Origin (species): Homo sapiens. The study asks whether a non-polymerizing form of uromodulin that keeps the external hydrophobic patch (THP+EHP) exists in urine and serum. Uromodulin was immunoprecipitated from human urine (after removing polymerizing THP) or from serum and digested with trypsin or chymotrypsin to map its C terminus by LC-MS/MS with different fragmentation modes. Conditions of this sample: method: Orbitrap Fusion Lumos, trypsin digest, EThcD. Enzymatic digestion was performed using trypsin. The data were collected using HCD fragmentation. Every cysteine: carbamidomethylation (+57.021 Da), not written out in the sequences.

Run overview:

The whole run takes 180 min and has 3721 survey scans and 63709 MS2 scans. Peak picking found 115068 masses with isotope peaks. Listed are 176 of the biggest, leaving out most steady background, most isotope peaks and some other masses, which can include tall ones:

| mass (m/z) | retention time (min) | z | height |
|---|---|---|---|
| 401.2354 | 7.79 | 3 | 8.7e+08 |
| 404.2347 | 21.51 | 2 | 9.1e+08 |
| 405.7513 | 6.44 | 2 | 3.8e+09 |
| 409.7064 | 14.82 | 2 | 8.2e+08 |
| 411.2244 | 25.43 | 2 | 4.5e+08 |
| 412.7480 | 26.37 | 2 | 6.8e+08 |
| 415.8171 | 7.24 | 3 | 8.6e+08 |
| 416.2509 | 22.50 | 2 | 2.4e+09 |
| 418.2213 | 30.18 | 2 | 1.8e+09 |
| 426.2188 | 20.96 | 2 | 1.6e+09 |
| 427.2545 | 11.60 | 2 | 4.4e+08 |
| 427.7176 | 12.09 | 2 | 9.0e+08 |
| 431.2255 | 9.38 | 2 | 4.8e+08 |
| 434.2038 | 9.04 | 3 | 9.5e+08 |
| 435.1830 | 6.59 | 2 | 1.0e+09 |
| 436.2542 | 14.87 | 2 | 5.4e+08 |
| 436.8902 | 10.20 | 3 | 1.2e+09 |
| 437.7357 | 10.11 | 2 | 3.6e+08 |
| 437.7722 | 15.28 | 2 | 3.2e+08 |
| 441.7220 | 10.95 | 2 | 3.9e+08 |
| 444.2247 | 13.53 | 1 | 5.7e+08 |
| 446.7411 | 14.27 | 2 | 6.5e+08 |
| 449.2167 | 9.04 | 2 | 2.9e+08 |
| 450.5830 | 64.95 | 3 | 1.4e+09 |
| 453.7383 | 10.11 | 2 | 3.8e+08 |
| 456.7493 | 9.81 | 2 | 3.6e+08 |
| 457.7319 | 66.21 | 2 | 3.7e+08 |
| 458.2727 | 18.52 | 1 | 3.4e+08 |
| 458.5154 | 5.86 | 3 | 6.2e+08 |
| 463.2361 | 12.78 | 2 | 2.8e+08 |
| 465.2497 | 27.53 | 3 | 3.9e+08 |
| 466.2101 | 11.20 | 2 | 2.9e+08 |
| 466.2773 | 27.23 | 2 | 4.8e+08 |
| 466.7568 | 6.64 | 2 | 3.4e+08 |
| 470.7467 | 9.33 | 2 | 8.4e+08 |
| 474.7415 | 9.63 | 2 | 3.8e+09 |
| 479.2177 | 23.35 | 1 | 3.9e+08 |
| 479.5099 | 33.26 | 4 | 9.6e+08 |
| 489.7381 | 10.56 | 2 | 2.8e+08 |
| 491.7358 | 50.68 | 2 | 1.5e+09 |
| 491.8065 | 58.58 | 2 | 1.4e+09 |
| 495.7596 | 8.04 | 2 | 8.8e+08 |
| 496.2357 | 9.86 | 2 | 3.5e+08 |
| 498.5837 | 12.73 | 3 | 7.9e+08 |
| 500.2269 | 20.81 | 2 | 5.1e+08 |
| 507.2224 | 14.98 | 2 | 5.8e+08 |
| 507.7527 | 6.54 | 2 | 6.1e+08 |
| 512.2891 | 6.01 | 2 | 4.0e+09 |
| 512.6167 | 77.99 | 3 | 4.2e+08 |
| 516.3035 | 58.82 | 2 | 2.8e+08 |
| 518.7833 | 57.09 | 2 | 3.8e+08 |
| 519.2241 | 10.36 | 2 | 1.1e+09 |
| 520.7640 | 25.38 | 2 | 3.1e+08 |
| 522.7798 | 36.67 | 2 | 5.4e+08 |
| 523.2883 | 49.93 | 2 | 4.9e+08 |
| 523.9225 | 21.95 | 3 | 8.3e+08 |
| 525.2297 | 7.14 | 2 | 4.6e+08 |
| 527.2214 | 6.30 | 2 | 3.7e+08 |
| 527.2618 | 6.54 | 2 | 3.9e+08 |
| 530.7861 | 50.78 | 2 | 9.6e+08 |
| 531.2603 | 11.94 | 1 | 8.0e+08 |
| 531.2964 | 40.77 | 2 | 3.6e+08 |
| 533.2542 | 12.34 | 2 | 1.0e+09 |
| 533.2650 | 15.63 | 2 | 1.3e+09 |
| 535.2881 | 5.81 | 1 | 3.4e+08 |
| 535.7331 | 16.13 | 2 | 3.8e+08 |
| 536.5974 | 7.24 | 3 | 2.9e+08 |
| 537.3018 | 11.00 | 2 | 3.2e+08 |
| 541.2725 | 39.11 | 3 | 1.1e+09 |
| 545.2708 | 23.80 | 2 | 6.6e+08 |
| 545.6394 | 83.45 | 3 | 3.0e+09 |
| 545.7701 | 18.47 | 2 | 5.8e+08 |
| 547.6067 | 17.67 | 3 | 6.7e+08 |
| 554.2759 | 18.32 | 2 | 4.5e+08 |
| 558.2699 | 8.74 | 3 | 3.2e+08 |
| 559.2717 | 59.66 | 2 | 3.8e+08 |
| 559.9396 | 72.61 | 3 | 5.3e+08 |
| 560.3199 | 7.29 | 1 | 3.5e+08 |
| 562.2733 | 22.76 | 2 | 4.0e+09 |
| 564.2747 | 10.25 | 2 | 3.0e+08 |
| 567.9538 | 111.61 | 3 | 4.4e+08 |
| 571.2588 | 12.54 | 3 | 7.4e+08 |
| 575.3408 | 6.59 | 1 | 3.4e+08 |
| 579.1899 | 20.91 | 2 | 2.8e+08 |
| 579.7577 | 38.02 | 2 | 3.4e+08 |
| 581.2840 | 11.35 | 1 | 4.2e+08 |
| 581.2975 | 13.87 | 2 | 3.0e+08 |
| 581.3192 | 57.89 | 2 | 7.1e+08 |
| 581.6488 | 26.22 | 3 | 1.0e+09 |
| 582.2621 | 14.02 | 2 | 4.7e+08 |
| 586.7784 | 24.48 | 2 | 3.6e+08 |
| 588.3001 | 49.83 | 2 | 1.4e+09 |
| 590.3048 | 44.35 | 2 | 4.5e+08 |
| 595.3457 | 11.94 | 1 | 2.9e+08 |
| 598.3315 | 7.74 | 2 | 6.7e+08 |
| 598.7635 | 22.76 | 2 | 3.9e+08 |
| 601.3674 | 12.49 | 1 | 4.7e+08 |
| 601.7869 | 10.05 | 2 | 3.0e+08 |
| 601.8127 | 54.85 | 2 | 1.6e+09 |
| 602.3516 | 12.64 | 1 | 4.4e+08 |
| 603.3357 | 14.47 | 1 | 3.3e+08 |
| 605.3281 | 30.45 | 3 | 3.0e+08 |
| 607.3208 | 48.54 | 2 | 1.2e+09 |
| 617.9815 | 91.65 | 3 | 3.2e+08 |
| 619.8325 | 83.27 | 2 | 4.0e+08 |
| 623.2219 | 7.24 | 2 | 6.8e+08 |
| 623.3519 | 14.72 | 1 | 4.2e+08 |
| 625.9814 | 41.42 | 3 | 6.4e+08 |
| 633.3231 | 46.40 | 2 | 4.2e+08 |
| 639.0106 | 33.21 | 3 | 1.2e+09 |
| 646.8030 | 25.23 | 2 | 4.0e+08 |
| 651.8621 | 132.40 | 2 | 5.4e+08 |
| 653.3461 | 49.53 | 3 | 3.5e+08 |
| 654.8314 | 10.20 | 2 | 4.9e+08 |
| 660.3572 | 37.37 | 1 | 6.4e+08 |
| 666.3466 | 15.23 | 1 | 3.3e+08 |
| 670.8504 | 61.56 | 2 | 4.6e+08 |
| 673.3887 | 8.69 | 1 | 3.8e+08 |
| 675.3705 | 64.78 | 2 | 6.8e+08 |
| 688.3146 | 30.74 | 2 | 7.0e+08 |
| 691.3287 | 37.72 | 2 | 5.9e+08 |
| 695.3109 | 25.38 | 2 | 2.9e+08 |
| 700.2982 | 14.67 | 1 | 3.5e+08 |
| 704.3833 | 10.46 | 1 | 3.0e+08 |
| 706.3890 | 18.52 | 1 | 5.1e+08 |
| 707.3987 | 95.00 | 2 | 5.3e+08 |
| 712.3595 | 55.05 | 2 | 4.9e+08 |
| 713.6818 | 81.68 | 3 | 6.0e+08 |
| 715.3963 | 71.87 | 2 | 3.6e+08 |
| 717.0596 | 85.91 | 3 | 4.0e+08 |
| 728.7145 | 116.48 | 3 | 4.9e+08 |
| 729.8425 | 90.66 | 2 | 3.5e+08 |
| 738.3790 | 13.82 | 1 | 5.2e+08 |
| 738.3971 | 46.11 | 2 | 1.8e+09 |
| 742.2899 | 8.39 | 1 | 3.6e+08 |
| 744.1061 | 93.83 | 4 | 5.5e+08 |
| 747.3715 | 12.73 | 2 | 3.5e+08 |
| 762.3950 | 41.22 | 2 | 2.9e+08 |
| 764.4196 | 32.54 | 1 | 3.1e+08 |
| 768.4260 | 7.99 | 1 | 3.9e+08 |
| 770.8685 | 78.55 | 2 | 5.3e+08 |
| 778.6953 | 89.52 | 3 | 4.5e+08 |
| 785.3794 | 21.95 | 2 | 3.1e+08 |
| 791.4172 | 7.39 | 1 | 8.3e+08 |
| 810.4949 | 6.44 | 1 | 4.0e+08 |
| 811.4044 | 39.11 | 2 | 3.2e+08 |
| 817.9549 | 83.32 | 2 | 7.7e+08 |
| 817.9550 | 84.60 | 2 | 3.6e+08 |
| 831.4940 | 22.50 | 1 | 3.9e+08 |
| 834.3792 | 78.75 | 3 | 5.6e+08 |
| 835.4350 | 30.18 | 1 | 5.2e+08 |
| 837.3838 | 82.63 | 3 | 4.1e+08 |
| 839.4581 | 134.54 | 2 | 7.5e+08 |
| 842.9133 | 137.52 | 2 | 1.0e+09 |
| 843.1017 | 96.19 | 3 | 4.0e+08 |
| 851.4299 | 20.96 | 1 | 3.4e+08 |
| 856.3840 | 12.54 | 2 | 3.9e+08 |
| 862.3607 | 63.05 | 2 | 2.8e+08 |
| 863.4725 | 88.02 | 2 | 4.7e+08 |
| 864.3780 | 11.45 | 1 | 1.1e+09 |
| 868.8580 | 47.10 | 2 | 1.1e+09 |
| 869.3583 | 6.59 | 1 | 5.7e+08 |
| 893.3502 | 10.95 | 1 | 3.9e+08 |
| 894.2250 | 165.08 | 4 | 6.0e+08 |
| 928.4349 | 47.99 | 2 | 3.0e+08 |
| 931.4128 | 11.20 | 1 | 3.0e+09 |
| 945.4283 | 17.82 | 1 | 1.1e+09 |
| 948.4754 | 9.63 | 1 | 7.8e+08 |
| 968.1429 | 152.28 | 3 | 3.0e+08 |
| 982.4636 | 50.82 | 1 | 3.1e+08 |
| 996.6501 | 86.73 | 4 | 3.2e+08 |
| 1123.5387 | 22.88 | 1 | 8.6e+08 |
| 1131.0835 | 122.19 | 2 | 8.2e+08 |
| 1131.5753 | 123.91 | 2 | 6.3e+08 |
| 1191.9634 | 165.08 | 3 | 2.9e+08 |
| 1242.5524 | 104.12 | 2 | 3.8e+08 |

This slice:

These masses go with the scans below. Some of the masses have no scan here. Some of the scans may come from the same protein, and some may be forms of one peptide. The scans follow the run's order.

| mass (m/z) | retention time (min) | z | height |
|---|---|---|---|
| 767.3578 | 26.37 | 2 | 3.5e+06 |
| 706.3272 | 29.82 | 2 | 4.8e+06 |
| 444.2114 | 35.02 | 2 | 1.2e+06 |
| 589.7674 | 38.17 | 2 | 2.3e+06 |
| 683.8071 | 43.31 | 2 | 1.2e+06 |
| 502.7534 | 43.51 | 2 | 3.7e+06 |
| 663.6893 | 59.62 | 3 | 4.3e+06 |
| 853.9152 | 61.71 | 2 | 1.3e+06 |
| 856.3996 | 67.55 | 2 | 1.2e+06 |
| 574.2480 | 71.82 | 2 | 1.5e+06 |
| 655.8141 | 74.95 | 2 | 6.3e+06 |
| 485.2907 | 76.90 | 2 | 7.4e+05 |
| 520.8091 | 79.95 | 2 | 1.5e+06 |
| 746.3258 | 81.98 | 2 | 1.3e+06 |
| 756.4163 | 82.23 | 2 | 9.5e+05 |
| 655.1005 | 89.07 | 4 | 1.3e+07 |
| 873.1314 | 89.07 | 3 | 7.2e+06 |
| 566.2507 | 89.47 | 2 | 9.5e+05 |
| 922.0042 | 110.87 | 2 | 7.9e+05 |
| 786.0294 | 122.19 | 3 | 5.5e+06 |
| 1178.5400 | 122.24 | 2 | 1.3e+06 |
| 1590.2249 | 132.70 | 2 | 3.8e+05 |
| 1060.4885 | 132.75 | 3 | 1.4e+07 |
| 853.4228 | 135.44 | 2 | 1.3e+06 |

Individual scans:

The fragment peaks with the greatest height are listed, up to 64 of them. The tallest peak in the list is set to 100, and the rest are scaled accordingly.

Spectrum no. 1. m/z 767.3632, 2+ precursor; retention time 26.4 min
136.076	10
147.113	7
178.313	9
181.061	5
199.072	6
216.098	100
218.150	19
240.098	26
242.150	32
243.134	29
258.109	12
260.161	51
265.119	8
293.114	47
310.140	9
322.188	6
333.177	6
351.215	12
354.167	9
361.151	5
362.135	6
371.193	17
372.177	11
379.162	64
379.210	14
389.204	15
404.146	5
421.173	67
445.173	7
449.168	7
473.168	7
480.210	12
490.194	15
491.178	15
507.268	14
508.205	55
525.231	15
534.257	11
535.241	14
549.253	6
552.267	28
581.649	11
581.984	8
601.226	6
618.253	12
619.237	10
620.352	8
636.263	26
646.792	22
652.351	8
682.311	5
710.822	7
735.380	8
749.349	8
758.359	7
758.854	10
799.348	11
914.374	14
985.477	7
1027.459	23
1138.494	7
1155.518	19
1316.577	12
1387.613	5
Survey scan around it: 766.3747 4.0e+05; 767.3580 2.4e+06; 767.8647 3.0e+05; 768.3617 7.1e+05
Candidates, best first:
  LGAHQLDSYSEDAK 99%
Source protein: Prostasin (PRSS8, Q16651)
Ions assigned: imm Y at 136.076 | y1 at 147.113 | y2 at 218.150 | b3 at 242.150 | y3 at 333.177 | a4 at 351.215 | b4 at 379.210 | b5 at 507.268 | y5 at 549.253 | b6 at 620.352 | y11++ at 646.792 | y12++ at 682.311 | y13++ at 710.822 | b7 at 735.380 | prec-H2O++ at 758.359 | prec-NH3++ at 758.854 | y7 at 799.348 | y8 at 914.374 | b9 at 985.477 | y9 at 1027.459 | y10-NH3 at 1138.494 | y10 at 1155.518 | b12 at 1316.577 | b13 at 1387.613

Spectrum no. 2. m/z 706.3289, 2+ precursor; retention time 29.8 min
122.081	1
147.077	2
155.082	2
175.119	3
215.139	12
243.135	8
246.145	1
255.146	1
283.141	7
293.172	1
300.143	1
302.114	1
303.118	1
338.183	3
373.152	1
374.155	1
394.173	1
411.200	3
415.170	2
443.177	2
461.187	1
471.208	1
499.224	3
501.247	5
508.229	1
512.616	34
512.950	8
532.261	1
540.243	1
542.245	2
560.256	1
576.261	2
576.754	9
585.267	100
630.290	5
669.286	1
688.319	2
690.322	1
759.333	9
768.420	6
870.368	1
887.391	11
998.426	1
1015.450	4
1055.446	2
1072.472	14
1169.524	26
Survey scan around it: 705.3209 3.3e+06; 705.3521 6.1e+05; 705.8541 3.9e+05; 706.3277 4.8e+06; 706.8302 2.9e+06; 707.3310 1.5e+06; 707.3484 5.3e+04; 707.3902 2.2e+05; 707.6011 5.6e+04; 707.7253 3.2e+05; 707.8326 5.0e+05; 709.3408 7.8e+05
Candidates, best first:
  LEPGQQEEYYR 99%
Source protein: Phosphatidylcholine-sterol acyltransferase (LCAT, P04180)
Ions assigned: PG internal at 155.082 | y1 at 175.119 | a2 at 215.139 | b2 at 243.135 | PGQ internal at 283.141 | y2 at 338.183 | PGQQ internal at 411.200 | y7-H2O++ at 499.224 | y3 at 501.247 | y7++ at 508.229 | PGQQE internal at 540.243 | y9-H2O++ at 576.261 | y9-NH3++ at 576.754 | y9++ at 585.267 | y4 at 630.290 | PGQQEE internal at 669.286 | y5 at 759.333 | y6-NH3 at 870.368 | y6 at 887.391 | y7-NH3 at 998.426 | y7 at 1015.450 | y8-NH3 at 1055.446 | y8 at 1072.472 | y9 at 1169.524

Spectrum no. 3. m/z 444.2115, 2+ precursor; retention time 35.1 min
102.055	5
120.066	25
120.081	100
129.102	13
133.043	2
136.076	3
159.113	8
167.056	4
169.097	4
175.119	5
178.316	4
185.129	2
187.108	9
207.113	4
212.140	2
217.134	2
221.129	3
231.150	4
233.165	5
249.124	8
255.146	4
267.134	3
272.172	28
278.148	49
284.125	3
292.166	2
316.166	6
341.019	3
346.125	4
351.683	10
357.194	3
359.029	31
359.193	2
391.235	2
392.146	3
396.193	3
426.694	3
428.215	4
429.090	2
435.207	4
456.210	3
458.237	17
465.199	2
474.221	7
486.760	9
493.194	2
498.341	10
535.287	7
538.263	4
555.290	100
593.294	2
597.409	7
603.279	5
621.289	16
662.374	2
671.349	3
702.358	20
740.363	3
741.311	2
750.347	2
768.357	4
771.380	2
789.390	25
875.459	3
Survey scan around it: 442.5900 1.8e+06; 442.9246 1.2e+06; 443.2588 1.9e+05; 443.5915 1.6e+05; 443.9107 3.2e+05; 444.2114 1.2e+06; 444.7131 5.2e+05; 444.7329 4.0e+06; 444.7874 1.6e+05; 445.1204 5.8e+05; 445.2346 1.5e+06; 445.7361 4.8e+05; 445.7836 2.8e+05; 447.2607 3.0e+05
Candidates, best first:
  KTEDFFT 95%
Source protein: Phosphatidylcholine-sterol acyltransferase (LCAT, P04180)
Ions assigned: y1-H2O at 102.055 | y1 at 120.066 | imm F at 120.081 | b2-H2O at 212.140 | y2-H2O at 249.124 | y2 at 267.134 | TED internal at 346.125 | b3 at 359.193 | EDF internal at 392.146 | y3-H2O at 396.193 | prec-H2O++ at 435.207 | b4-H2O at 456.210 | b4 at 474.221 | TEDF internal at 493.194 | a5 at 593.294 | b5-H2O at 603.279 | b5 at 621.289 | a6 at 740.363 | y6-H2O at 741.311 | b6-H2O at 750.347 | b6 at 768.357

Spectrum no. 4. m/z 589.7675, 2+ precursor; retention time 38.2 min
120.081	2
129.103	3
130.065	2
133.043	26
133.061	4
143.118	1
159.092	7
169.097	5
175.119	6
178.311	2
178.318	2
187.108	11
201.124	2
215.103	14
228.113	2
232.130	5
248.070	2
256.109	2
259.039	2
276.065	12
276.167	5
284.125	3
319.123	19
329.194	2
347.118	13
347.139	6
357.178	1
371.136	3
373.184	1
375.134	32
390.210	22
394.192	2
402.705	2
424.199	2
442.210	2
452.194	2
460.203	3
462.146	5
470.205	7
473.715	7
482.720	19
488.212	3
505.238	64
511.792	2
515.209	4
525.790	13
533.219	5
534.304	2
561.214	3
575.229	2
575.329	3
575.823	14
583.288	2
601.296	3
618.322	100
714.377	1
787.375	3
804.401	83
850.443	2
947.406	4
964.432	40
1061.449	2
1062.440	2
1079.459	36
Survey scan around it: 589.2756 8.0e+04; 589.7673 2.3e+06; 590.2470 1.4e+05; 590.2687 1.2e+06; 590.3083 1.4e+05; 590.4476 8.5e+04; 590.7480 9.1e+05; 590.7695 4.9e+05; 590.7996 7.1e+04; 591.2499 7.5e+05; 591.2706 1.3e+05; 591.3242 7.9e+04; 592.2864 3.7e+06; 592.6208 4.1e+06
Candidates, best first:
  VDCWIDNTR 99%
Source protein: Phosphatidylcholine-sterol acyltransferase (LCAT, P04180)
Ions assigned: imm C(cam) at 133.043 | imm W at 159.092 | y1 at 175.119 | a2 at 187.108 | b2 at 215.103 | DC-CO internal at 248.070 | DC internal at 276.065 | y2 at 276.167 | CW-CO internal at 319.123 | CW internal at 347.118 | a3 at 347.139 | y3-NH3 at 373.184 | b3 at 375.134 | y3 at 390.210 | y6-NH3++ at 394.192 | y6++ at 402.705 | CWI internal at 460.203 | DCW internal at 462.146 | y7-H2O++ at 473.715 | y7++ at 482.720 | y4-NH3 at 488.212 | y4 at 505.238 | a4 at 533.219 | b4 at 561.214 | DCWI internal at 575.229 | y5-NH3 at 601.296 | y5 at 618.322 | y6-NH3 at 787.375 | y6 at 804.401 | y7-NH3 at 947.406 | y7 at 964.432 | y8-H2O at 1061.449 | y8-NH3 at 1062.440 | y8 at 1079.459

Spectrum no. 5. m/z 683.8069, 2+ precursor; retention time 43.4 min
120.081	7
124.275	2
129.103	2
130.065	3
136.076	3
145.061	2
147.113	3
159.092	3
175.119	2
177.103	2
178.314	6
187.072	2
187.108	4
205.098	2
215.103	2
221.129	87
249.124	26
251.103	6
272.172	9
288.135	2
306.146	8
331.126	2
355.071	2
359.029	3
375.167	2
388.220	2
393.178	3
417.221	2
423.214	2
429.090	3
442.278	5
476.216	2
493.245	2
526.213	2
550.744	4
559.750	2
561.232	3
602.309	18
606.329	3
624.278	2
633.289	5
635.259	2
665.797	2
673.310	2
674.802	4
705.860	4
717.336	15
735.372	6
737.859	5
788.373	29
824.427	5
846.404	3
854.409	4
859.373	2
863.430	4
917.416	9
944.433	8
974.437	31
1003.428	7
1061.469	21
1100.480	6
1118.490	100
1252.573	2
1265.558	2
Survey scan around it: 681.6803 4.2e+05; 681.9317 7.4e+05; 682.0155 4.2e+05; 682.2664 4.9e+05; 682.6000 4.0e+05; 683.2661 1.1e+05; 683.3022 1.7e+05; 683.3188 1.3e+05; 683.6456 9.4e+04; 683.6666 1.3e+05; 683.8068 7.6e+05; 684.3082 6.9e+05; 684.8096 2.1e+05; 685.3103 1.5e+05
Candidates, best first:
  TFGSGEADCGLRP 99%
Source protein: Prothrombin (F2, P00734)
Ions assigned: imm F at 120.081 | GS internal at 145.061 | FG-CO internal at 177.103 | GE internal at 187.072 | FG internal at 205.098 | a2 at 221.129 | b2 at 249.124 | y2 at 272.172 | b3-H2O at 288.135 | b3 at 306.146 | GSGE internal at 331.126 | b4-H2O at 375.167 | b4 at 393.178 | y4 at 442.278 | y11-H2O++ at 550.744 | y11++ at 559.750 | b6-H2O at 561.232 | y5 at 602.309 | y12-H2O++ at 624.278 | y12++ at 633.289 | prec-H2O++ at 674.802 | y6 at 717.336 | y7 at 788.373 | y8 at 917.416 | y9 at 974.437 | y10 at 1061.469 | y11-H2O at 1100.480 | y11 at 1118.490 | y12 at 1265.558

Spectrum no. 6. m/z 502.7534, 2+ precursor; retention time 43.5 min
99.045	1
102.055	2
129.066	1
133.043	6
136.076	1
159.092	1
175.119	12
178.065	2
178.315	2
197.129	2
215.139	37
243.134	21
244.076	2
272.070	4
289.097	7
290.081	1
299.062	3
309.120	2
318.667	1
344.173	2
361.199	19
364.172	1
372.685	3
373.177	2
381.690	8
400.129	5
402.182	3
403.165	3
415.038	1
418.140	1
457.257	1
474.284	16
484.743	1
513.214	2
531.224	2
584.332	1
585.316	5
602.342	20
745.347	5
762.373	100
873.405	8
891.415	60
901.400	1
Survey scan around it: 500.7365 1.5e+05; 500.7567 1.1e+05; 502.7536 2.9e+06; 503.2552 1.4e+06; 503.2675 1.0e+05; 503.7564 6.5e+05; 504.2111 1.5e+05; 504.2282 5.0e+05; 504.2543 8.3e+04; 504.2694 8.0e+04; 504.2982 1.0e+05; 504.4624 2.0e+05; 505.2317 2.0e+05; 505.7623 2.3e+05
Candidates, best first:
  IECQLWR 99%
Source protein: Prothrombin (F2, P00734)
Ions assigned: imm E at 102.055 | imm C(cam) at 133.043 | imm W at 159.092 | y1 at 175.119 | a2 at 215.139 | b2 at 243.134 | EC-H2O internal at 272.070 | CQ internal at 289.097 | EC internal at 290.081 | y2-NH3 at 344.173 | y2 at 361.199 | y5-NH3++ at 373.177 | y5++ at 381.690 | ECQ-H2O internal at 400.129 | CQL internal at 402.182 | b3 at 403.165 | ECQ internal at 418.140 | y3-NH3 at 457.257 | y3 at 474.284 | b4-H2O at 513.214 | b4 at 531.224 | y4-H2O at 584.332 | y4-NH3 at 585.316 | y4 at 602.342 | y5-NH3 at 745.347 | y5 at 762.373 | y6-H2O at 873.405 | y6 at 891.415

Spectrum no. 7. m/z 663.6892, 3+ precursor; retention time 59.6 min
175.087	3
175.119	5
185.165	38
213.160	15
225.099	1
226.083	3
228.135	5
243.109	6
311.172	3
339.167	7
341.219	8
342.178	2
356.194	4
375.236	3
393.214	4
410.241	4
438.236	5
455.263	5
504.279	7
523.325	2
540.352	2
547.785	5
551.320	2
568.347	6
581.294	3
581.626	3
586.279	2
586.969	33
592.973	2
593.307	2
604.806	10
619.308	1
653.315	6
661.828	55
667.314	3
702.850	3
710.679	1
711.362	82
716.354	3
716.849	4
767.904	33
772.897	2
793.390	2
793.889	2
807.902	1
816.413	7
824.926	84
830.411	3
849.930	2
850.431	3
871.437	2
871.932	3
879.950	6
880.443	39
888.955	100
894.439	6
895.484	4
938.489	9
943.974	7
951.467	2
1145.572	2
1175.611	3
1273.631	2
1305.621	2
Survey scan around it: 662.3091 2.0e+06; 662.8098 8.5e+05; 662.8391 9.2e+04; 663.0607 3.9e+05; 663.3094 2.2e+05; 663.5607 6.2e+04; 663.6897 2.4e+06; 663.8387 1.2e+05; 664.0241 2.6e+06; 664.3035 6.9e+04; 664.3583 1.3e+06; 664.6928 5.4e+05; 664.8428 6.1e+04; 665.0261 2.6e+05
Candidates, best first:
  LVQNLVNNGYVRDETVR 99%
Source protein: Phosphatidylcholine-sterol acyltransferase (LCAT, P04180)
Ions assigned: y1 at 175.119 | a2 at 185.165 | b2 at 213.160 | VQ internal at 228.135 | QN internal at 243.109 | b3 at 341.219 | VQN internal at 342.178 | QNL internal at 356.194 | y3 at 375.236 | b4-NH3 at 438.236 | b4 at 455.263 | y4 at 504.279 | a5 at 540.352 | y9++ at 547.785 | b5-NH3 at 551.320 | b5 at 568.347 | y15+++ at 592.973 | y15+++ M+1 at 593.307 | y10++ at 604.806 | y5 at 619.308 | y11-NH3++ at 653.315 | y11++ at 661.828 | y12-NH3++ at 702.850 | y12++ at 711.362 | y13++ at 767.904 | y14-NH3++ at 816.413 | y14++ at 824.926 | b15-NH3++ at 849.930 | b15-NH3++ M+1 at 850.431 | y15-H2O++ at 879.950 | y15-NH3++ at 880.443 | y15++ at 888.955 | y16++ at 938.489 | y11-NH3 at 1305.621

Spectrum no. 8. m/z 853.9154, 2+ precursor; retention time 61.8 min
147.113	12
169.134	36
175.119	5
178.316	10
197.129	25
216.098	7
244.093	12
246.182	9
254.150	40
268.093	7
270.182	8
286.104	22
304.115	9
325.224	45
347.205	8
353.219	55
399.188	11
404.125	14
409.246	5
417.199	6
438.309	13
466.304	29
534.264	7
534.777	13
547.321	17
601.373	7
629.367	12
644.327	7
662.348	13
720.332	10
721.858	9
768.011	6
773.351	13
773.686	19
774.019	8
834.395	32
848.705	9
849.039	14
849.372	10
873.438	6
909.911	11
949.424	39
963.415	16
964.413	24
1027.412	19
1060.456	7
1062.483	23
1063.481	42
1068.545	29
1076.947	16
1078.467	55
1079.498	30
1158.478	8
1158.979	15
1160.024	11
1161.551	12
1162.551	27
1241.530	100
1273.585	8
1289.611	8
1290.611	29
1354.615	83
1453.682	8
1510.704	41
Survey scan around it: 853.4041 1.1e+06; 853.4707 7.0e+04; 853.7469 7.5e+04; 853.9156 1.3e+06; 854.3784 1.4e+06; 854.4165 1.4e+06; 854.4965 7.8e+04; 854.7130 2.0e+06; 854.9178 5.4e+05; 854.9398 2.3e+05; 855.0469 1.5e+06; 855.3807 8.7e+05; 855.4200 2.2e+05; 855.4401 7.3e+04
Candidates, best first:
  PVGVLYEDGDDTVATR 99%
Source protein: Phosphatidylcholine-sterol acyltransferase (LCAT, P04180)
Ions assigned: a2 at 169.134 | y1 at 175.119 | b2 at 197.129 | b3 at 254.150 | GVL internal at 270.182 | a4 at 325.224 | y3 at 347.205 | b4 at 353.219 | a5 at 438.309 | b5 at 466.304 | y5 at 547.321 | a6 at 601.373 | b6 at 629.367 | y6 at 662.348 | y8 at 834.395 | b8 at 873.438 | y9 at 949.424 | y10-H2O at 1060.456 | y10 at 1078.467 | y11 at 1241.530 | y12 at 1354.615 | y13 at 1453.682 | y14 at 1510.704

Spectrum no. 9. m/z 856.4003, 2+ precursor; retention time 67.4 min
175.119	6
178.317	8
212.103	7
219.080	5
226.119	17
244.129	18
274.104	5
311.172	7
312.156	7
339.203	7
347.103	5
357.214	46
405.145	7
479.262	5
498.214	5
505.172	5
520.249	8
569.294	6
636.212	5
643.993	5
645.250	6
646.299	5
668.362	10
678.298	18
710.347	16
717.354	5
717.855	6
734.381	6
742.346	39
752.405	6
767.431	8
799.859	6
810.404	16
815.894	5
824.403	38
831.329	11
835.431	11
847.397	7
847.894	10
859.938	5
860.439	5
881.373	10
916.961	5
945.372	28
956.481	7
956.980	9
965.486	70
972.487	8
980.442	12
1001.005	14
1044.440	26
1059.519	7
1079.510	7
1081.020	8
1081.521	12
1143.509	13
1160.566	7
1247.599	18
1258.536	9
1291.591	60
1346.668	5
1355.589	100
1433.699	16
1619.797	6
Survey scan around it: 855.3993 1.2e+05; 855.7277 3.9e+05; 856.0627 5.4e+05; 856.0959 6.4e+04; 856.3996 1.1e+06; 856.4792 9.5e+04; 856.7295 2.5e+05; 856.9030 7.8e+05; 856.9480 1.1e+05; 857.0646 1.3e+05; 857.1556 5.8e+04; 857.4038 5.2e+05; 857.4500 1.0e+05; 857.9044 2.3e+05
Candidates, best first:
  LDKPDVVNWM[Oxidation]CYR 99%
Source protein: Phosphatidylcholine-sterol acyltransferase (LCAT, P04180)
Ions assigned: y1 at 175.119 | DK internal at 244.129 | PDV internal at 312.156 | b3-H2O at 339.203 | b3 at 357.214 | y3 at 498.214 | b5 at 569.294 | y4 at 645.250 | y10-CH4SO++ at 646.299 | b6 at 668.362 | y10++ at 678.298 | y11-CH4SO++ at 710.347 | y11++ at 742.346 | b7 at 767.431 | y12++ at 799.859 | prec-CH4SO++ at 824.403 | y5 at 831.329 | prec-H2O++ at 847.397 | prec-NH3++ at 847.894 | y6-CH4SO at 881.373 | y6 at 945.372 | y7-CH4SO at 980.442 | y7 at 1044.440 | y8-CH4SO at 1079.510 | y8 at 1143.509 | y9 at 1258.536 | y10-CH4SO at 1291.591 | y10 at 1355.589

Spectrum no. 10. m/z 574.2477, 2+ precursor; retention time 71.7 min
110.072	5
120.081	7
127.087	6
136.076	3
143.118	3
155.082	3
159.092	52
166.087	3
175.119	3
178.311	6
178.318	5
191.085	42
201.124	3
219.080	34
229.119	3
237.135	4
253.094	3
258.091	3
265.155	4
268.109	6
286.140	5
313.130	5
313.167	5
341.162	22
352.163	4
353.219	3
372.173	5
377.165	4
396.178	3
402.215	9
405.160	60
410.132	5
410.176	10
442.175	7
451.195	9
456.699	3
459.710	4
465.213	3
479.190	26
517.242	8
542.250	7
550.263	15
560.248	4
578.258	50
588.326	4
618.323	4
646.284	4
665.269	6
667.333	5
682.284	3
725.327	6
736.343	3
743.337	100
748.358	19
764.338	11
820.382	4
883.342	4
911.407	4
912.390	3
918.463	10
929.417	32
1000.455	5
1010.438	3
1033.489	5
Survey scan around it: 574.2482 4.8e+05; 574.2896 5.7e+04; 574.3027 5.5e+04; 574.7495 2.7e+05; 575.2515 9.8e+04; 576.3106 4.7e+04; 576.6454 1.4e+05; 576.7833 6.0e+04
Candidates, best first:
  M[Oxidation]AWPEDHVF 99%
Source protein: Phosphatidylcholine-sterol acyltransferase (LCAT, P04180)
Ions assigned: imm H at 110.072 | imm F at 120.081 | b2-CH4SO at 155.082 | imm W at 159.092 | y1 at 166.087 | a2 at 191.085 | b2 at 219.080 | HV internal at 237.135 | DH internal at 253.094 | y2 at 265.155 | b3-CH4SO at 341.162 | DHV internal at 352.163 | y6++ at 372.173 | a3 at 377.165 | y3 at 402.215 | b3 at 405.160 | b7++ at 442.175 | y7++ at 465.213 | PEDH internal at 479.190 | y4 at 517.242 | prec-CH4SO++ at 542.250 | PEDHV internal at 578.258 | y5 at 646.284 | b6-CH4SO at 682.284 | y6-H2O at 725.327 | y6 at 743.337 | b7 at 883.342 | y7-H2O at 911.407 | y7 at 929.417 | y8 at 1000.455

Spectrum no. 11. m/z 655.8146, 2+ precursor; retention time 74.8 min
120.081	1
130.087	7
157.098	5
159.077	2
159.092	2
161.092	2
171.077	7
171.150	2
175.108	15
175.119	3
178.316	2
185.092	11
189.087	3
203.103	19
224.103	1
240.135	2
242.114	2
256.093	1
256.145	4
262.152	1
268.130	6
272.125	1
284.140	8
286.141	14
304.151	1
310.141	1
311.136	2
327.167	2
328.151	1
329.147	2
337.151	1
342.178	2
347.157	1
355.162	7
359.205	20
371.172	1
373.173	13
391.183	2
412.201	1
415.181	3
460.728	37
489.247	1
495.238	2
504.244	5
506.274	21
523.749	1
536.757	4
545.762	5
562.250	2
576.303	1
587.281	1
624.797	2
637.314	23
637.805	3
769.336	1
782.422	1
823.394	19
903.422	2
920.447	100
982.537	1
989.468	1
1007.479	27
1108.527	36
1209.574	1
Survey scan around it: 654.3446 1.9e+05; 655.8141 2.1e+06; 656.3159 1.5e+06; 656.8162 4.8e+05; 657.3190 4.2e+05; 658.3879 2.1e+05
Candidates, best first:
  TTTSPWMFPSR 99%
Source protein: Phosphatidylcholine-sterol acyltransferase (LCAT, P04180)
Ions assigned: imm F at 120.081 | imm W at 159.092 | TS-CO internal at 161.092 | TS-H2O internal at 171.077 | a2 at 175.108 | y1 at 175.119 | b2-H2O at 185.092 | TS internal at 189.087 | b2 at 203.103 | PW-CO internal at 256.145 | y2 at 262.152 | PW internal at 284.140 | b3-H2O at 286.141 | b3 at 304.151 | y3-NH3 at 342.178 | y3 at 359.205 | SPW internal at 371.172 | b4-H2O at 373.173 | b4 at 391.183 | y6++ at 412.201 | PWM internal at 415.181 | y7++ at 460.728 | y4-NH3 at 489.247 | y8-H2O++ at 495.238 | y8++ at 504.244 | y4 at 506.274 | y9-H2O++ at 545.762 | PWMF internal at 562.250 | y5 at 637.314 | y6 at 823.394 | y7-NH3 at 903.422 | y7 at 920.447 | y8-H2O at 989.468 | y8 at 1007.479 | y9 at 1108.527 | y10 at 1209.574

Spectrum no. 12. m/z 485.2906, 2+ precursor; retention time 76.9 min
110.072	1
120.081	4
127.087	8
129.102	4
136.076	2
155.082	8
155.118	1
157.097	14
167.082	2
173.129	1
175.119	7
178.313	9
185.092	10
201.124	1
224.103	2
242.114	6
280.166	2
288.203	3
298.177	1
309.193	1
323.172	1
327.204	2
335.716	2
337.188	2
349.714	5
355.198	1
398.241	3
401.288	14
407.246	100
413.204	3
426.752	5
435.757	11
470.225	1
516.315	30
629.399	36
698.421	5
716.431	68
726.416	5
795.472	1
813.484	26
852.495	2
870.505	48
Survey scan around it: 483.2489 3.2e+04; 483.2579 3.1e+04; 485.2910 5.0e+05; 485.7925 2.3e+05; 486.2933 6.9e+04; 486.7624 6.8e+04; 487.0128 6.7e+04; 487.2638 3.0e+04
Candidates, best first:
  VGPSLDLLR 99%
Source protein: Protein FAM151A (FAM151A, Q8WW52)
Ions assigned: GP-CO internal at 127.087 | a2 at 129.102 | GP internal at 155.082 | b2 at 157.097 | PS-H2O internal at 167.082 | SL-CO internal at 173.129 | y1 at 175.119 | PS internal at 185.092 | SL internal at 201.124 | GPS-H2O internal at 224.103 | GPS internal at 242.114 | PSL-H2O internal at 280.166 | y2 at 288.203 | PSL internal at 298.177 | b4-H2O at 323.172 | y6-H2O++ at 349.714 | GPSL internal at 355.198 | y7-H2O++ at 398.241 | y3 at 401.288 | y7++ at 407.246 | PSLD internal at 413.204 | y8-H2O++ at 426.752 | y8++ at 435.757 | y4 at 516.315 | y5 at 629.399 | y6-H2O at 698.421 | y6 at 716.431 | y7 at 813.484 | y8-H2O at 852.495 | y8 at 870.505

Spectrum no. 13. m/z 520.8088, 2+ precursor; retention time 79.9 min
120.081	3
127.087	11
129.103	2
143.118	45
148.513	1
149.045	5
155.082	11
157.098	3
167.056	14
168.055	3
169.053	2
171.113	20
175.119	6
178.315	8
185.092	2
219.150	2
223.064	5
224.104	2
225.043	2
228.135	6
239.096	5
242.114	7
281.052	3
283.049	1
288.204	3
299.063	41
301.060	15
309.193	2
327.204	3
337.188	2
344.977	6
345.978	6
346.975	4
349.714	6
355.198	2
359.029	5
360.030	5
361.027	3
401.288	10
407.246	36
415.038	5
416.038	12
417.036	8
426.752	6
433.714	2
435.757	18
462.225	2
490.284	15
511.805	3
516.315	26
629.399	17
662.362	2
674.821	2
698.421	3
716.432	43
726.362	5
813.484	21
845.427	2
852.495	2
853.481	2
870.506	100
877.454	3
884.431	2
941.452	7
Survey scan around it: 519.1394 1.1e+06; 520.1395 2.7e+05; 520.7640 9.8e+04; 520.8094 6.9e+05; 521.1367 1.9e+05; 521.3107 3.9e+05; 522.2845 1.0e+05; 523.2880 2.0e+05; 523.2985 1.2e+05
Relative to scan 12, the neutral mass is about 71.04 Da heavier. The peaks in common include scan 12's y3, y4, y5, y6, y7, y7++, y8 and y8++. Moved by the same mass: scan 12's b2 to 228.135 (b3 here).
Candidates, best first:
  AVGPSLDLLR 99%
Source protein: Protein FAM151A (FAM151A, Q8WW52)
Ions assigned: GP-CO internal at 127.087 | VG-CO internal at 129.103 | a2 at 143.118 | GP internal at 155.082 | VG internal at 157.098 | b2 at 171.113 | y1 at 175.119 | PS internal at 185.092 | GPS-H2O internal at 224.104 | b3 at 228.135 | GPS internal at 242.114 | y2 at 288.204 | y6-H2O++ at 349.714 | GPSL internal at 355.198 | y3 at 401.288 | y7++ at 407.246 | y8-H2O++ at 426.752 | y8++ at 435.757 | prec-H2O++ at 511.805 | y4 at 516.315 | y5 at 629.399 | y6-H2O at 698.421 | y6 at 716.432 | y7 at 813.484 | y8-H2O at 852.495 | y8-NH3 at 853.481 | y8 at 870.506

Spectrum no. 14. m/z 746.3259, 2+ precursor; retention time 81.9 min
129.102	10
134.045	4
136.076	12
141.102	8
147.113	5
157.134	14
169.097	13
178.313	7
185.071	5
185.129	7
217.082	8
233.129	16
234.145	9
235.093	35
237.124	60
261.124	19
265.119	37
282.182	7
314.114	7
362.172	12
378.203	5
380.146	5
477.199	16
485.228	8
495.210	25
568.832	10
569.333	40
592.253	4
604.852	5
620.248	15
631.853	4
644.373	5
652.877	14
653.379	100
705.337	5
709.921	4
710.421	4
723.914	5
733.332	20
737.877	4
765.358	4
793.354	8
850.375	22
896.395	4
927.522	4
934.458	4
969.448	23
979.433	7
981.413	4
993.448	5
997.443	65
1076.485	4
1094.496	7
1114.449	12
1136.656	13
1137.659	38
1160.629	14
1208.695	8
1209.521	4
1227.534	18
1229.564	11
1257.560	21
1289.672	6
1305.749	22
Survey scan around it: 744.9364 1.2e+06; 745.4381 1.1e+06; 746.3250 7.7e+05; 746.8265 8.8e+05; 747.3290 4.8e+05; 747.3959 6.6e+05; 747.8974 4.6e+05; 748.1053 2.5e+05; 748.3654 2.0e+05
Candidates, best first:
  TYIYDHGFPYTD 99%
Source protein: Phosphatidylcholine-sterol acyltransferase (LCAT, P04180)
Ions assigned: y1 at 134.045 | imm Y at 136.076 | y2-H2O at 217.082 | PY-CO internal at 233.129 | y2 at 235.093 | a2 at 237.124 | PY internal at 261.124 | b2 at 265.119 | PYT internal at 362.172 | b3 at 378.203 | y3-H2O at 380.146 | y4-H2O at 477.199 | y4 at 495.210 | a6 at 765.358 | b6 at 793.354 | b7 at 850.375 | a8 at 969.448 | b8-H2O at 979.433 | b8 at 997.443 | b9-H2O at 1076.485 | b9 at 1094.496 | y9 at 1114.449 | y10-H2O at 1209.521 | y10 at 1227.534 | a10 at 1229.564 | b10 at 1257.560

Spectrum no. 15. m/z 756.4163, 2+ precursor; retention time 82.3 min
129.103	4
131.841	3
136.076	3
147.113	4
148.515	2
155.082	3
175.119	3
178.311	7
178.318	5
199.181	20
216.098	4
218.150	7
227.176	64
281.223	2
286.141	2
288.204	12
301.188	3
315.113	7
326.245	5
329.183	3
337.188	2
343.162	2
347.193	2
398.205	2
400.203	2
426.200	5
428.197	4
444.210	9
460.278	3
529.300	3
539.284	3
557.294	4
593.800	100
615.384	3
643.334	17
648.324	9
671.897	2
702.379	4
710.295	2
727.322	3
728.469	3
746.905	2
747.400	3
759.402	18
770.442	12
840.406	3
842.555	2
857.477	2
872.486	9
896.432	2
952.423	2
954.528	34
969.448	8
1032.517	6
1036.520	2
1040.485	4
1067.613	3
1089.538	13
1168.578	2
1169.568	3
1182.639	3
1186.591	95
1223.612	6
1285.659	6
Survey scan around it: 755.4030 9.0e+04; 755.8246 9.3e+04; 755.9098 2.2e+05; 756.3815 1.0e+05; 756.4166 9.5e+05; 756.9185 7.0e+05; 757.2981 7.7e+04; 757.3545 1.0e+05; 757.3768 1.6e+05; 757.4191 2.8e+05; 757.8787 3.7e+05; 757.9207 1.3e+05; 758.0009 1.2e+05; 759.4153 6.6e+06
Candidates, best first:
  ILVPGCLGNQLEAK 99%
Source protein: Phosphatidylcholine-sterol acyltransferase (LCAT, P04180)
Ions assigned: y1-H2O at 129.103 | y1 at 147.113 | PG internal at 155.082 | a2 at 199.181 | y2 at 218.150 | b2 at 227.176 | PGC internal at 315.113 | b3 at 326.245 | y3-H2O at 329.183 | y3 at 347.193 | PGCL internal at 428.197 | y4 at 460.278 | y11++ at 593.800 | y12++ at 643.334 | y6 at 702.379 | y7 at 759.402 | y8 at 872.486 | y9 at 1032.517 | y10 at 1089.538 | y11-H2O at 1168.578 | y11-NH3 at 1169.568 | y11 at 1186.591 | y12 at 1285.659

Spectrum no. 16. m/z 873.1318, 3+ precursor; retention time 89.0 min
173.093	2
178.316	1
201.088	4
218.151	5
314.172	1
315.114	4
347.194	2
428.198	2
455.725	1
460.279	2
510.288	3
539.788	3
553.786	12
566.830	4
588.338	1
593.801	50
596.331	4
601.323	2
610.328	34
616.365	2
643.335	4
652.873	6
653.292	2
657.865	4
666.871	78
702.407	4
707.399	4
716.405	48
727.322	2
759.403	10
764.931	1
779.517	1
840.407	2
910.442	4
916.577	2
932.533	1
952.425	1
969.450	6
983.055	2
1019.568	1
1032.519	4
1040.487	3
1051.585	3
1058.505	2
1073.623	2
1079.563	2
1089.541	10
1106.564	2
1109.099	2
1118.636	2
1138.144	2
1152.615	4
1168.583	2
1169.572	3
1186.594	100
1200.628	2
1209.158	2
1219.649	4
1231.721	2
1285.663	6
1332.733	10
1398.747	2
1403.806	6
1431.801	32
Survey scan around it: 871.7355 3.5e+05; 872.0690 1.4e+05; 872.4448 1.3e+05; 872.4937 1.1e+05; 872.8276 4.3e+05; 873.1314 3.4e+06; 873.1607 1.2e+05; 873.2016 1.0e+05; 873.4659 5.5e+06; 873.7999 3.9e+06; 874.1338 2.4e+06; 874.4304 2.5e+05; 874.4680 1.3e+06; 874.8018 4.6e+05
Compared with scan 15, this peptide measures about 1105.56 Da heavier. Shared peaks include scan 15's y4, y7, y9, y10, y11, y11++, y12 and y12++. Moved by the same mass: that scan's b2 to 1332.733 (b12 here), b3 to 1431.801 (b13 here).
Candidates, best first:
  AELSN[Deamidated]HTRPVILVPGCLGNQLEAK 99%
Source protein: Phosphatidylcholine-sterol acyltransferase (LCAT, P04180)
Ions assigned: a2 at 173.093 | b2 at 201.088 | y2 at 218.151 | b3 at 314.172 | PGC internal at 315.114 | y3 at 347.194 | PGCL internal at 428.198 | b8++ at 455.725 | y4 at 460.279 | b10++ at 553.786 | y5 at 588.338 | y11++ at 593.801 | b11-H2O++ at 601.323 | b11++ at 610.328 | y12++ at 643.335 | b6 at 653.292 | b12-H2O++ at 657.865 | b12++ at 666.871 | b13-H2O++ at 707.399 | b13++ at 716.405 | y7 at 759.403 | b14++ at 764.931 | b8 at 910.442 | y17++ at 932.533 | y18++ at 983.055 | y9 at 1032.519 | y19++ at 1051.585 | b20++ at 1079.563 | y10 at 1089.541 | b10 at 1106.564 | y20++ at 1109.099 | y21++ at 1152.615 | y11-H2O at 1168.583 | y11-NH3 at 1169.572 | y11 at 1186.594 | b22++ at 1200.628 | y22++ at 1209.158 | b11 at 1219.649 | y12 at 1285.663 | b12 at 1332.733 | y13 at 1398.747 | a13 at 1403.806 | b13 at 1431.801

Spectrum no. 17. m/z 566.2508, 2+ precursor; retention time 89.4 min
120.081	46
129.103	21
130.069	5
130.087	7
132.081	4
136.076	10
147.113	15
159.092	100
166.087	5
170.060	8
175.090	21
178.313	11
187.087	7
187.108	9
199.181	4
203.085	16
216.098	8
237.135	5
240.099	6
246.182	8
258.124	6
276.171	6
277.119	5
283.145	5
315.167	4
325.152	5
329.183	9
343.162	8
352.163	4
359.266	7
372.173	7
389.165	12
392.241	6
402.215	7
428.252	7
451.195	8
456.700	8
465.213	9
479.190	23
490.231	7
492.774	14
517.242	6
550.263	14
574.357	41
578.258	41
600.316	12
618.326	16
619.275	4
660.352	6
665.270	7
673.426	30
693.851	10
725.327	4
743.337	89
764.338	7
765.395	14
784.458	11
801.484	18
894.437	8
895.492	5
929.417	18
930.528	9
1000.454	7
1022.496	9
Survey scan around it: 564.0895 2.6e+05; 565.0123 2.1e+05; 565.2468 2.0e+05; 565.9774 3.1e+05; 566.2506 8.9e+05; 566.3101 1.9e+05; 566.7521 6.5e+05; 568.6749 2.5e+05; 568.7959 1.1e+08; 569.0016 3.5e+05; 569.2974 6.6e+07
Relative to scan 10, the neutral mass is about 15.99 Da lighter. Recurring here: that scan's y1, y3, y4, y6, y6++, y7, y7++ and y8. Moved by the same mass: scan 10's b2 to 203.085, b3 to 389.165.
Candidates, best first:
  MAWPEDHVF 99%
Source protein: Phosphatidylcholine-sterol acyltransferase (LCAT, P04180)
Ions assigned: imm F at 120.081 | imm W at 159.092 | y1 at 166.087 | a2 at 175.090 | b2 at 203.085 | HV internal at 237.135 | AW internal at 258.124 | DHV internal at 352.163 | y6++ at 372.173 | b3 at 389.165 | y3 at 402.215 | y7++ at 465.213 | PEDH internal at 479.190 | y4 at 517.242 | PEDHV internal at 578.258 | y6-H2O at 725.327 | y6 at 743.337 | y7 at 929.417 | y8 at 1000.454

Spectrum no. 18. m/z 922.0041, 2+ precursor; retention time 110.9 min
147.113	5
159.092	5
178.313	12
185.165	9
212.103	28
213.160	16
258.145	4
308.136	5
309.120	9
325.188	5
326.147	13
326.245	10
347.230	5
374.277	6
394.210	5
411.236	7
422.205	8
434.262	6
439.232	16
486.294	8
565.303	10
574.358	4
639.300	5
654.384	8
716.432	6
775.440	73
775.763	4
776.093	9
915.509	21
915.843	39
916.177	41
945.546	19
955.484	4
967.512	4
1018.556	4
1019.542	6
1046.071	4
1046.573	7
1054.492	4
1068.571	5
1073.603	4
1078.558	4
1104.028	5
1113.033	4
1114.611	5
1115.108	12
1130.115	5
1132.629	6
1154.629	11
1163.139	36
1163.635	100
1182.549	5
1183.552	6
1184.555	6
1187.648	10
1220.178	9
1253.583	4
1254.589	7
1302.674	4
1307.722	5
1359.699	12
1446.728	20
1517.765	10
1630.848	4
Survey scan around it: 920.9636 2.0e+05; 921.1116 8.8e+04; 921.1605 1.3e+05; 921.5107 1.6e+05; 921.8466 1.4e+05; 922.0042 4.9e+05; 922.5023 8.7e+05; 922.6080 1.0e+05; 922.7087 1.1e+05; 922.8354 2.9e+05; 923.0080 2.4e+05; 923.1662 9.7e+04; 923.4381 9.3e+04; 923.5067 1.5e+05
Candidates, best first:
  LVLASGDNQGIPIMSSIK 99%
Source protein: Phosphatidylcholine-sterol acyltransferase (LCAT, P04180)
Ions assigned: y1 at 147.113 | a2 at 185.165 | b2 at 213.160 | b3 at 326.245 | y3 at 347.230 | y4 at 434.262 | y5 at 565.303 | y7 at 775.440 | y9 at 945.546 | b10 at 955.484 | b11 at 1068.571 | y10 at 1073.603 | y11 at 1187.648 | y12 at 1302.674 | y13 at 1359.699 | y14 at 1446.728 | y15 at 1517.765 | y16 at 1630.848

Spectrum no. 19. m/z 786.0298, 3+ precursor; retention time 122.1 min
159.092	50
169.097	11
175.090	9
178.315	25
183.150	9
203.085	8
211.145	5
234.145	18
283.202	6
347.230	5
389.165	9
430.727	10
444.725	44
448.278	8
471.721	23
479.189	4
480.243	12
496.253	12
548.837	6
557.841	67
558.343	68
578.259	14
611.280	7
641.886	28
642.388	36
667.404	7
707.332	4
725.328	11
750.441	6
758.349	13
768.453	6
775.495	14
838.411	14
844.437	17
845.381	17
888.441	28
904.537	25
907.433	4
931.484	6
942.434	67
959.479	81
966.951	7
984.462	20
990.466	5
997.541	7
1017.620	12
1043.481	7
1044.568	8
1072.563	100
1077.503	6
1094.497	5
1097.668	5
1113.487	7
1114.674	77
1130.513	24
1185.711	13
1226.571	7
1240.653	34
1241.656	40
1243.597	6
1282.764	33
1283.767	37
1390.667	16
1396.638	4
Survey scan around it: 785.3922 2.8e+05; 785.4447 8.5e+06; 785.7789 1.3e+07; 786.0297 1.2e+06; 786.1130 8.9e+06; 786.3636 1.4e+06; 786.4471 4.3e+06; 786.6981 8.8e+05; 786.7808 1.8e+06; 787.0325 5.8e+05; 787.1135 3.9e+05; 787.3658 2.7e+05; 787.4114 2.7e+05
Relative to scan 17, this peptide measures about 1224.58 Da heavier. Recurring here: that scan's b2 and b3. Moved by the same mass, divided by the ion's charge: scan 17's y1 to 1390.667 (y12 here), y6++ to 984.462 (y17++ here), y7++ to 1077.503 (y18++ here).
Candidates, best first:
  MAWPEDHVFISTPSFN[Deamidated]YTGR 98%
Source protein: Phosphatidylcholine-sterol acyltransferase (LCAT, P04180)
Ions assigned: imm W at 159.092 | a2 at 175.090 | b2 at 203.085 | b3 at 389.165 | y8++ at 471.721 | PEDH internal at 479.189 | y4 at 496.253 | PEDHV internal at 578.259 | y5 at 611.280 | PEDHVF internal at 725.328 | y6 at 758.349 | y7 at 845.381 | y8 at 942.434 | y17++ at 984.462 | y9 at 1043.481 | y18++ at 1077.503 | b9 at 1113.487 | y10 at 1130.513 | b10 at 1226.571 | y11 at 1243.597 | y12 at 1390.667 | b12-H2O at 1396.638

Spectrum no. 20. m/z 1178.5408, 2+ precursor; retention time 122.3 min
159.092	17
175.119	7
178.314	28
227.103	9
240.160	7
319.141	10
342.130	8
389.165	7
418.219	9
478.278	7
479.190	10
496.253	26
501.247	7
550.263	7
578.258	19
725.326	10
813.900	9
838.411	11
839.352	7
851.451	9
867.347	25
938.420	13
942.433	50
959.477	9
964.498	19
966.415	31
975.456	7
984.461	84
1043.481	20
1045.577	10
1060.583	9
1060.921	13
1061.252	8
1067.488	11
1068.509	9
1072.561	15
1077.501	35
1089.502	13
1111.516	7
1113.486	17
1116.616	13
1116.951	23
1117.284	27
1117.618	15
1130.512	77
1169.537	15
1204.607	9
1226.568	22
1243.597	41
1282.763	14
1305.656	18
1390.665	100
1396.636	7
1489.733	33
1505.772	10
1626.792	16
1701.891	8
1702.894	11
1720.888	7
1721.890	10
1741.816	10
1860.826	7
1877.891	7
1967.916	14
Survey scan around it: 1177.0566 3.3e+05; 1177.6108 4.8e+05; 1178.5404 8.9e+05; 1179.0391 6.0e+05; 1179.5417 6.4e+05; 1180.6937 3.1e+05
Same neutral mass as scan 19, at another charge and at about the same time. Recurring here: that scan's y4, y8, y9, y10, y11, y12, y17++ and y18++.
Candidates, best first:
  MAWPEDHVFISTPSFN[Deamidated]YTGR 95%
Source protein: Phosphatidylcholine-sterol acyltransferase (LCAT, P04180)
Ions assigned: imm W at 159.092 | y1 at 175.119 | PE internal at 227.103 | PED internal at 342.130 | b3 at 389.165 | PEDH internal at 479.190 | y4 at 496.253 | PEDHV internal at 578.258 | PEDHVF internal at 725.326 | y14++ at 813.900 | a7 at 839.352 | b7 at 867.347 | a8 at 938.420 | y8 at 942.433 | b8 at 966.415 | y17-H2O++ at 975.456 | y17++ at 984.461 | y9 at 1043.481 | y18++ at 1077.501 | b9 at 1113.486 | y10 at 1130.512 | prec-H2O++ at 1169.537 | b10 at 1226.568 | y11 at 1243.597 | y12 at 1390.665 | b12-H2O at 1396.636 | y13 at 1489.733 | y14 at 1626.792 | y15 at 1741.816 | b16 at 1860.826 | y17 at 1967.916

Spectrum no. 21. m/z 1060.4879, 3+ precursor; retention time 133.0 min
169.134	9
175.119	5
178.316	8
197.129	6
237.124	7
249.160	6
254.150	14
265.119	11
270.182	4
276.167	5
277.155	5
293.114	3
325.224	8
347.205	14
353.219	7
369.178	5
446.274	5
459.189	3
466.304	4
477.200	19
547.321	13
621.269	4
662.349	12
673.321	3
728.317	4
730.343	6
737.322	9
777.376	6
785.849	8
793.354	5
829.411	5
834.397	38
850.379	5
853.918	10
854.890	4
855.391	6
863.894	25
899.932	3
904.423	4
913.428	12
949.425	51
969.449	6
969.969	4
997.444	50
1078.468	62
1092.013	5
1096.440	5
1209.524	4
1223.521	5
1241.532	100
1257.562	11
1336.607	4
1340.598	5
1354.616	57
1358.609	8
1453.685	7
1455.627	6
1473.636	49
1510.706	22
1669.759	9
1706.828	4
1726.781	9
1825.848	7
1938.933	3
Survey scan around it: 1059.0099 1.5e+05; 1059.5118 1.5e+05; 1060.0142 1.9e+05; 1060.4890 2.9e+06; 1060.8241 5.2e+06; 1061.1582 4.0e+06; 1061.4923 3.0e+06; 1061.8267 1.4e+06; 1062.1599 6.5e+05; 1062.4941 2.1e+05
Compared with scan 8, this peptide measures about 1472.63 Da heavier. Recurring here: that scan's y6, y8, y9, y10, y11, y12, y13 and y14. Moved by the same mass: scan 8's b2 to 1669.759 (b14 here), b3 to 1726.781 (b15 here), b4 to 1825.848 (b16 here), b5 to 1938.933 (b17 here).
Candidates, best first:
  TYIYDHGFPYTDPVGVLYEDGDDTVATR 99%
Source protein: Phosphatidylcholine-sterol acyltransferase (LCAT, P04180)
Ions assigned: PV-CO internal at 169.134 | y1 at 175.119 | PV internal at 197.129 | a2 at 237.124 | YI-CO internal at 249.160 | PVG internal at 254.150 | b2 at 265.119 | GVL internal at 270.182 | y2 at 276.167 | YI internal at 277.155 | YE internal at 293.114 | y3 at 347.205 | PVGV internal at 353.219 | DPVG internal at 369.178 | y4 at 446.274 | PVGVL internal at 466.304 | PYTD internal at 477.200 | y5 at 547.321 | y11++ at 621.269 | y6 at 662.349 | PYTDPV internal at 673.321 | b12-H2O++ at 728.317 | b12++ at 737.322 | y7 at 777.376 | b13++ at 785.849 | b6 at 793.354 | y8 at 834.397 | b7 at 850.379 | y16++ at 853.918 | b15-H2O++ at 854.890 | b15-H2O++ M+1 at 855.391 | b15++ at 863.894 | b16-H2O++ at 904.423 | b16++ at 913.428 | y9 at 949.425 | a8 at 969.449 | b17++ at 969.969 | b8 at 997.444 | y10 at 1078.468 | y20++ at 1092.013 | y11-H2O at 1223.521 | y11 at 1241.532 | b10 at 1257.562 | y12-H2O at 1336.607 | b11-H2O at 1340.598 | y12 at 1354.616 | b11 at 1358.609 | y13 at 1453.685 | b12-H2O at 1455.627 | b12 at 1473.636 | y14 at 1510.706 | b14 at 1669.759 | y16 at 1706.828 | b15 at 1726.781 | b16 at 1825.848 | b17 at 1938.933

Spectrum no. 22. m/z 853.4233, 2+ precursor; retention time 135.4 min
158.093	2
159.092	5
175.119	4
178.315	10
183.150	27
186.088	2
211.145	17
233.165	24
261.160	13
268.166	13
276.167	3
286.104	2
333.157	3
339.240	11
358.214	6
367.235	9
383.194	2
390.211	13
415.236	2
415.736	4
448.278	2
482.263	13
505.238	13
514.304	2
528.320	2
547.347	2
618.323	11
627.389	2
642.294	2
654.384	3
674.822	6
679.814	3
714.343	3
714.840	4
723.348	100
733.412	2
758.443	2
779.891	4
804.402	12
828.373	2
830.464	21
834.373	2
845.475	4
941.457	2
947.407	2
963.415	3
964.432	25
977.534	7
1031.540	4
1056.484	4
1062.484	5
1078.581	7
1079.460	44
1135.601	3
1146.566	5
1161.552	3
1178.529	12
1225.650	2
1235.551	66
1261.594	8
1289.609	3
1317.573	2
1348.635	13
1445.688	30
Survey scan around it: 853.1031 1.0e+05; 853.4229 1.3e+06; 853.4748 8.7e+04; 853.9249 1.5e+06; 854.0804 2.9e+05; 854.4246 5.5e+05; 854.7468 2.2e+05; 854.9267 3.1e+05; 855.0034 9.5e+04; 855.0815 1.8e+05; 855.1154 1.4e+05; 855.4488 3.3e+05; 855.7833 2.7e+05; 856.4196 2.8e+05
Against scan 4, the neutral mass is about 527.31 Da heavier. Shared peaks include scan 4's y1, y2, y3, y4, y5, y6, y7 and y8.
Candidates, best first:
  FLPLGVDCWIDNTR 99%
Source protein: Phosphatidylcholine-sterol acyltransferase (LCAT, P04180)
Ions assigned: y1-NH3 at 158.093 | imm W at 159.092 | y1 at 175.119 | LP-CO internal at 183.150 | LP internal at 211.145 | a2 at 233.165 | b2 at 261.160 | PLG internal at 268.166 | y2 at 276.167 | b3 at 358.214 | PLGV internal at 367.235 | y3 at 390.211 | PLGVD internal at 482.263 | y4 at 505.238 | b5 at 528.320 | y5 at 618.323 | b6 at 627.389 | PLGVDC internal at 642.294 | y11++ at 674.822 | y12-H2O++ at 714.343 | y12-NH3++ at 714.840 | y12++ at 723.348 | y13++ at 779.891 | y6 at 804.402 | y7-NH3 at 947.407 | y7 at 964.432 | y8 at 1079.460 | y9 at 1178.529 | y10 at 1235.551 | y11 at 1348.635 | y12 at 1445.688

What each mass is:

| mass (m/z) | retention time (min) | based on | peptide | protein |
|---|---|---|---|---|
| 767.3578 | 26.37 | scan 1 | LGAHQLDSYSEDAK | PRSS8 |
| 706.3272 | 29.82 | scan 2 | LEPGQQEEYYR | LCAT |
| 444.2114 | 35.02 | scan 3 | KTEDFFT | LCAT |
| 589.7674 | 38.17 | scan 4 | VDCWIDNTR | LCAT |
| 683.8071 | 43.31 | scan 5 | TFGSGEADCGLRP | F2 |
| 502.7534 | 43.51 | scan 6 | IECQLWR | F2 |
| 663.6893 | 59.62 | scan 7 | LVQNLVNNGYVRDETVR | LCAT |
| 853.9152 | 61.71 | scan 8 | PVGVLYEDGDDTVATR | LCAT |
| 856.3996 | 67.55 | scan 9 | LDKPDVVNWM[Oxidation]CYR | LCAT |
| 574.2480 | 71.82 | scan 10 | M[Oxidation]AWPEDHVF | LCAT |
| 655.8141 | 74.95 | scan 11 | TTTSPWMFPSR | LCAT |
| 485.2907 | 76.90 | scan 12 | VGPSLDLLR | FAM151A |
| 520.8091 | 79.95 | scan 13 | AVGPSLDLLR | FAM151A |
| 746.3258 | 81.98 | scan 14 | TYIYDHGFPYTD | LCAT |
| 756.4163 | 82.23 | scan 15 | ILVPGCLGNQLEAK | LCAT |
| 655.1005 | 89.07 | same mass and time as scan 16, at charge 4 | AELSN[Deamidated]HTRPVILVPGCLGNQLEAK | LCAT |
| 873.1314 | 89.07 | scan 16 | AELSN[Deamidated]HTRPVILVPGCLGNQLEAK | LCAT |
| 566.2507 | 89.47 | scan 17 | MAWPEDHVF | LCAT |
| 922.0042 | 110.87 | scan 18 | LVLASGDNQGIPIMSSIK | LCAT |
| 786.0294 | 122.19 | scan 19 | MAWPEDHVFISTPSFN[Deamidated]YTGR | LCAT |
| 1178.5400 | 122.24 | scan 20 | MAWPEDHVFISTPSFN[Deamidated]YTGR | LCAT |
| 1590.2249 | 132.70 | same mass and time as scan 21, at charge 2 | TYIYDHGFPYTDPVGVLYEDGDDTVATR | LCAT |
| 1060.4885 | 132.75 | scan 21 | TYIYDHGFPYTDPVGVLYEDGDDTVATR | LCAT |
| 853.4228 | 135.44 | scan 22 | FLPLGVDCWIDNTR | LCAT |

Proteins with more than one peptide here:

- Scans 2, 3, 4, 7, 8, 9, 10, 11, 14, 15, 16, 17, 18, 19, 20, 21 and 22: 15 peptides of Phosphatidylcholine-sterol acyltransferase (LCAT, P04180). These scans cover residues 40-83, 91-104, 148-164, 172-182, 245-262, 270-300 and 348-375 of its 440 residues.
- Scans 5 and 6: 2 peptides of Prothrombin (F2, P00734). These scans cover residues 127-133 and 328-340 of its 622 residues.
- Scans 12 and 13: 2 peptides of Protein FAM151A (FAM151A, Q8WW52). These scans cover residues 149-158 of its 585 residues.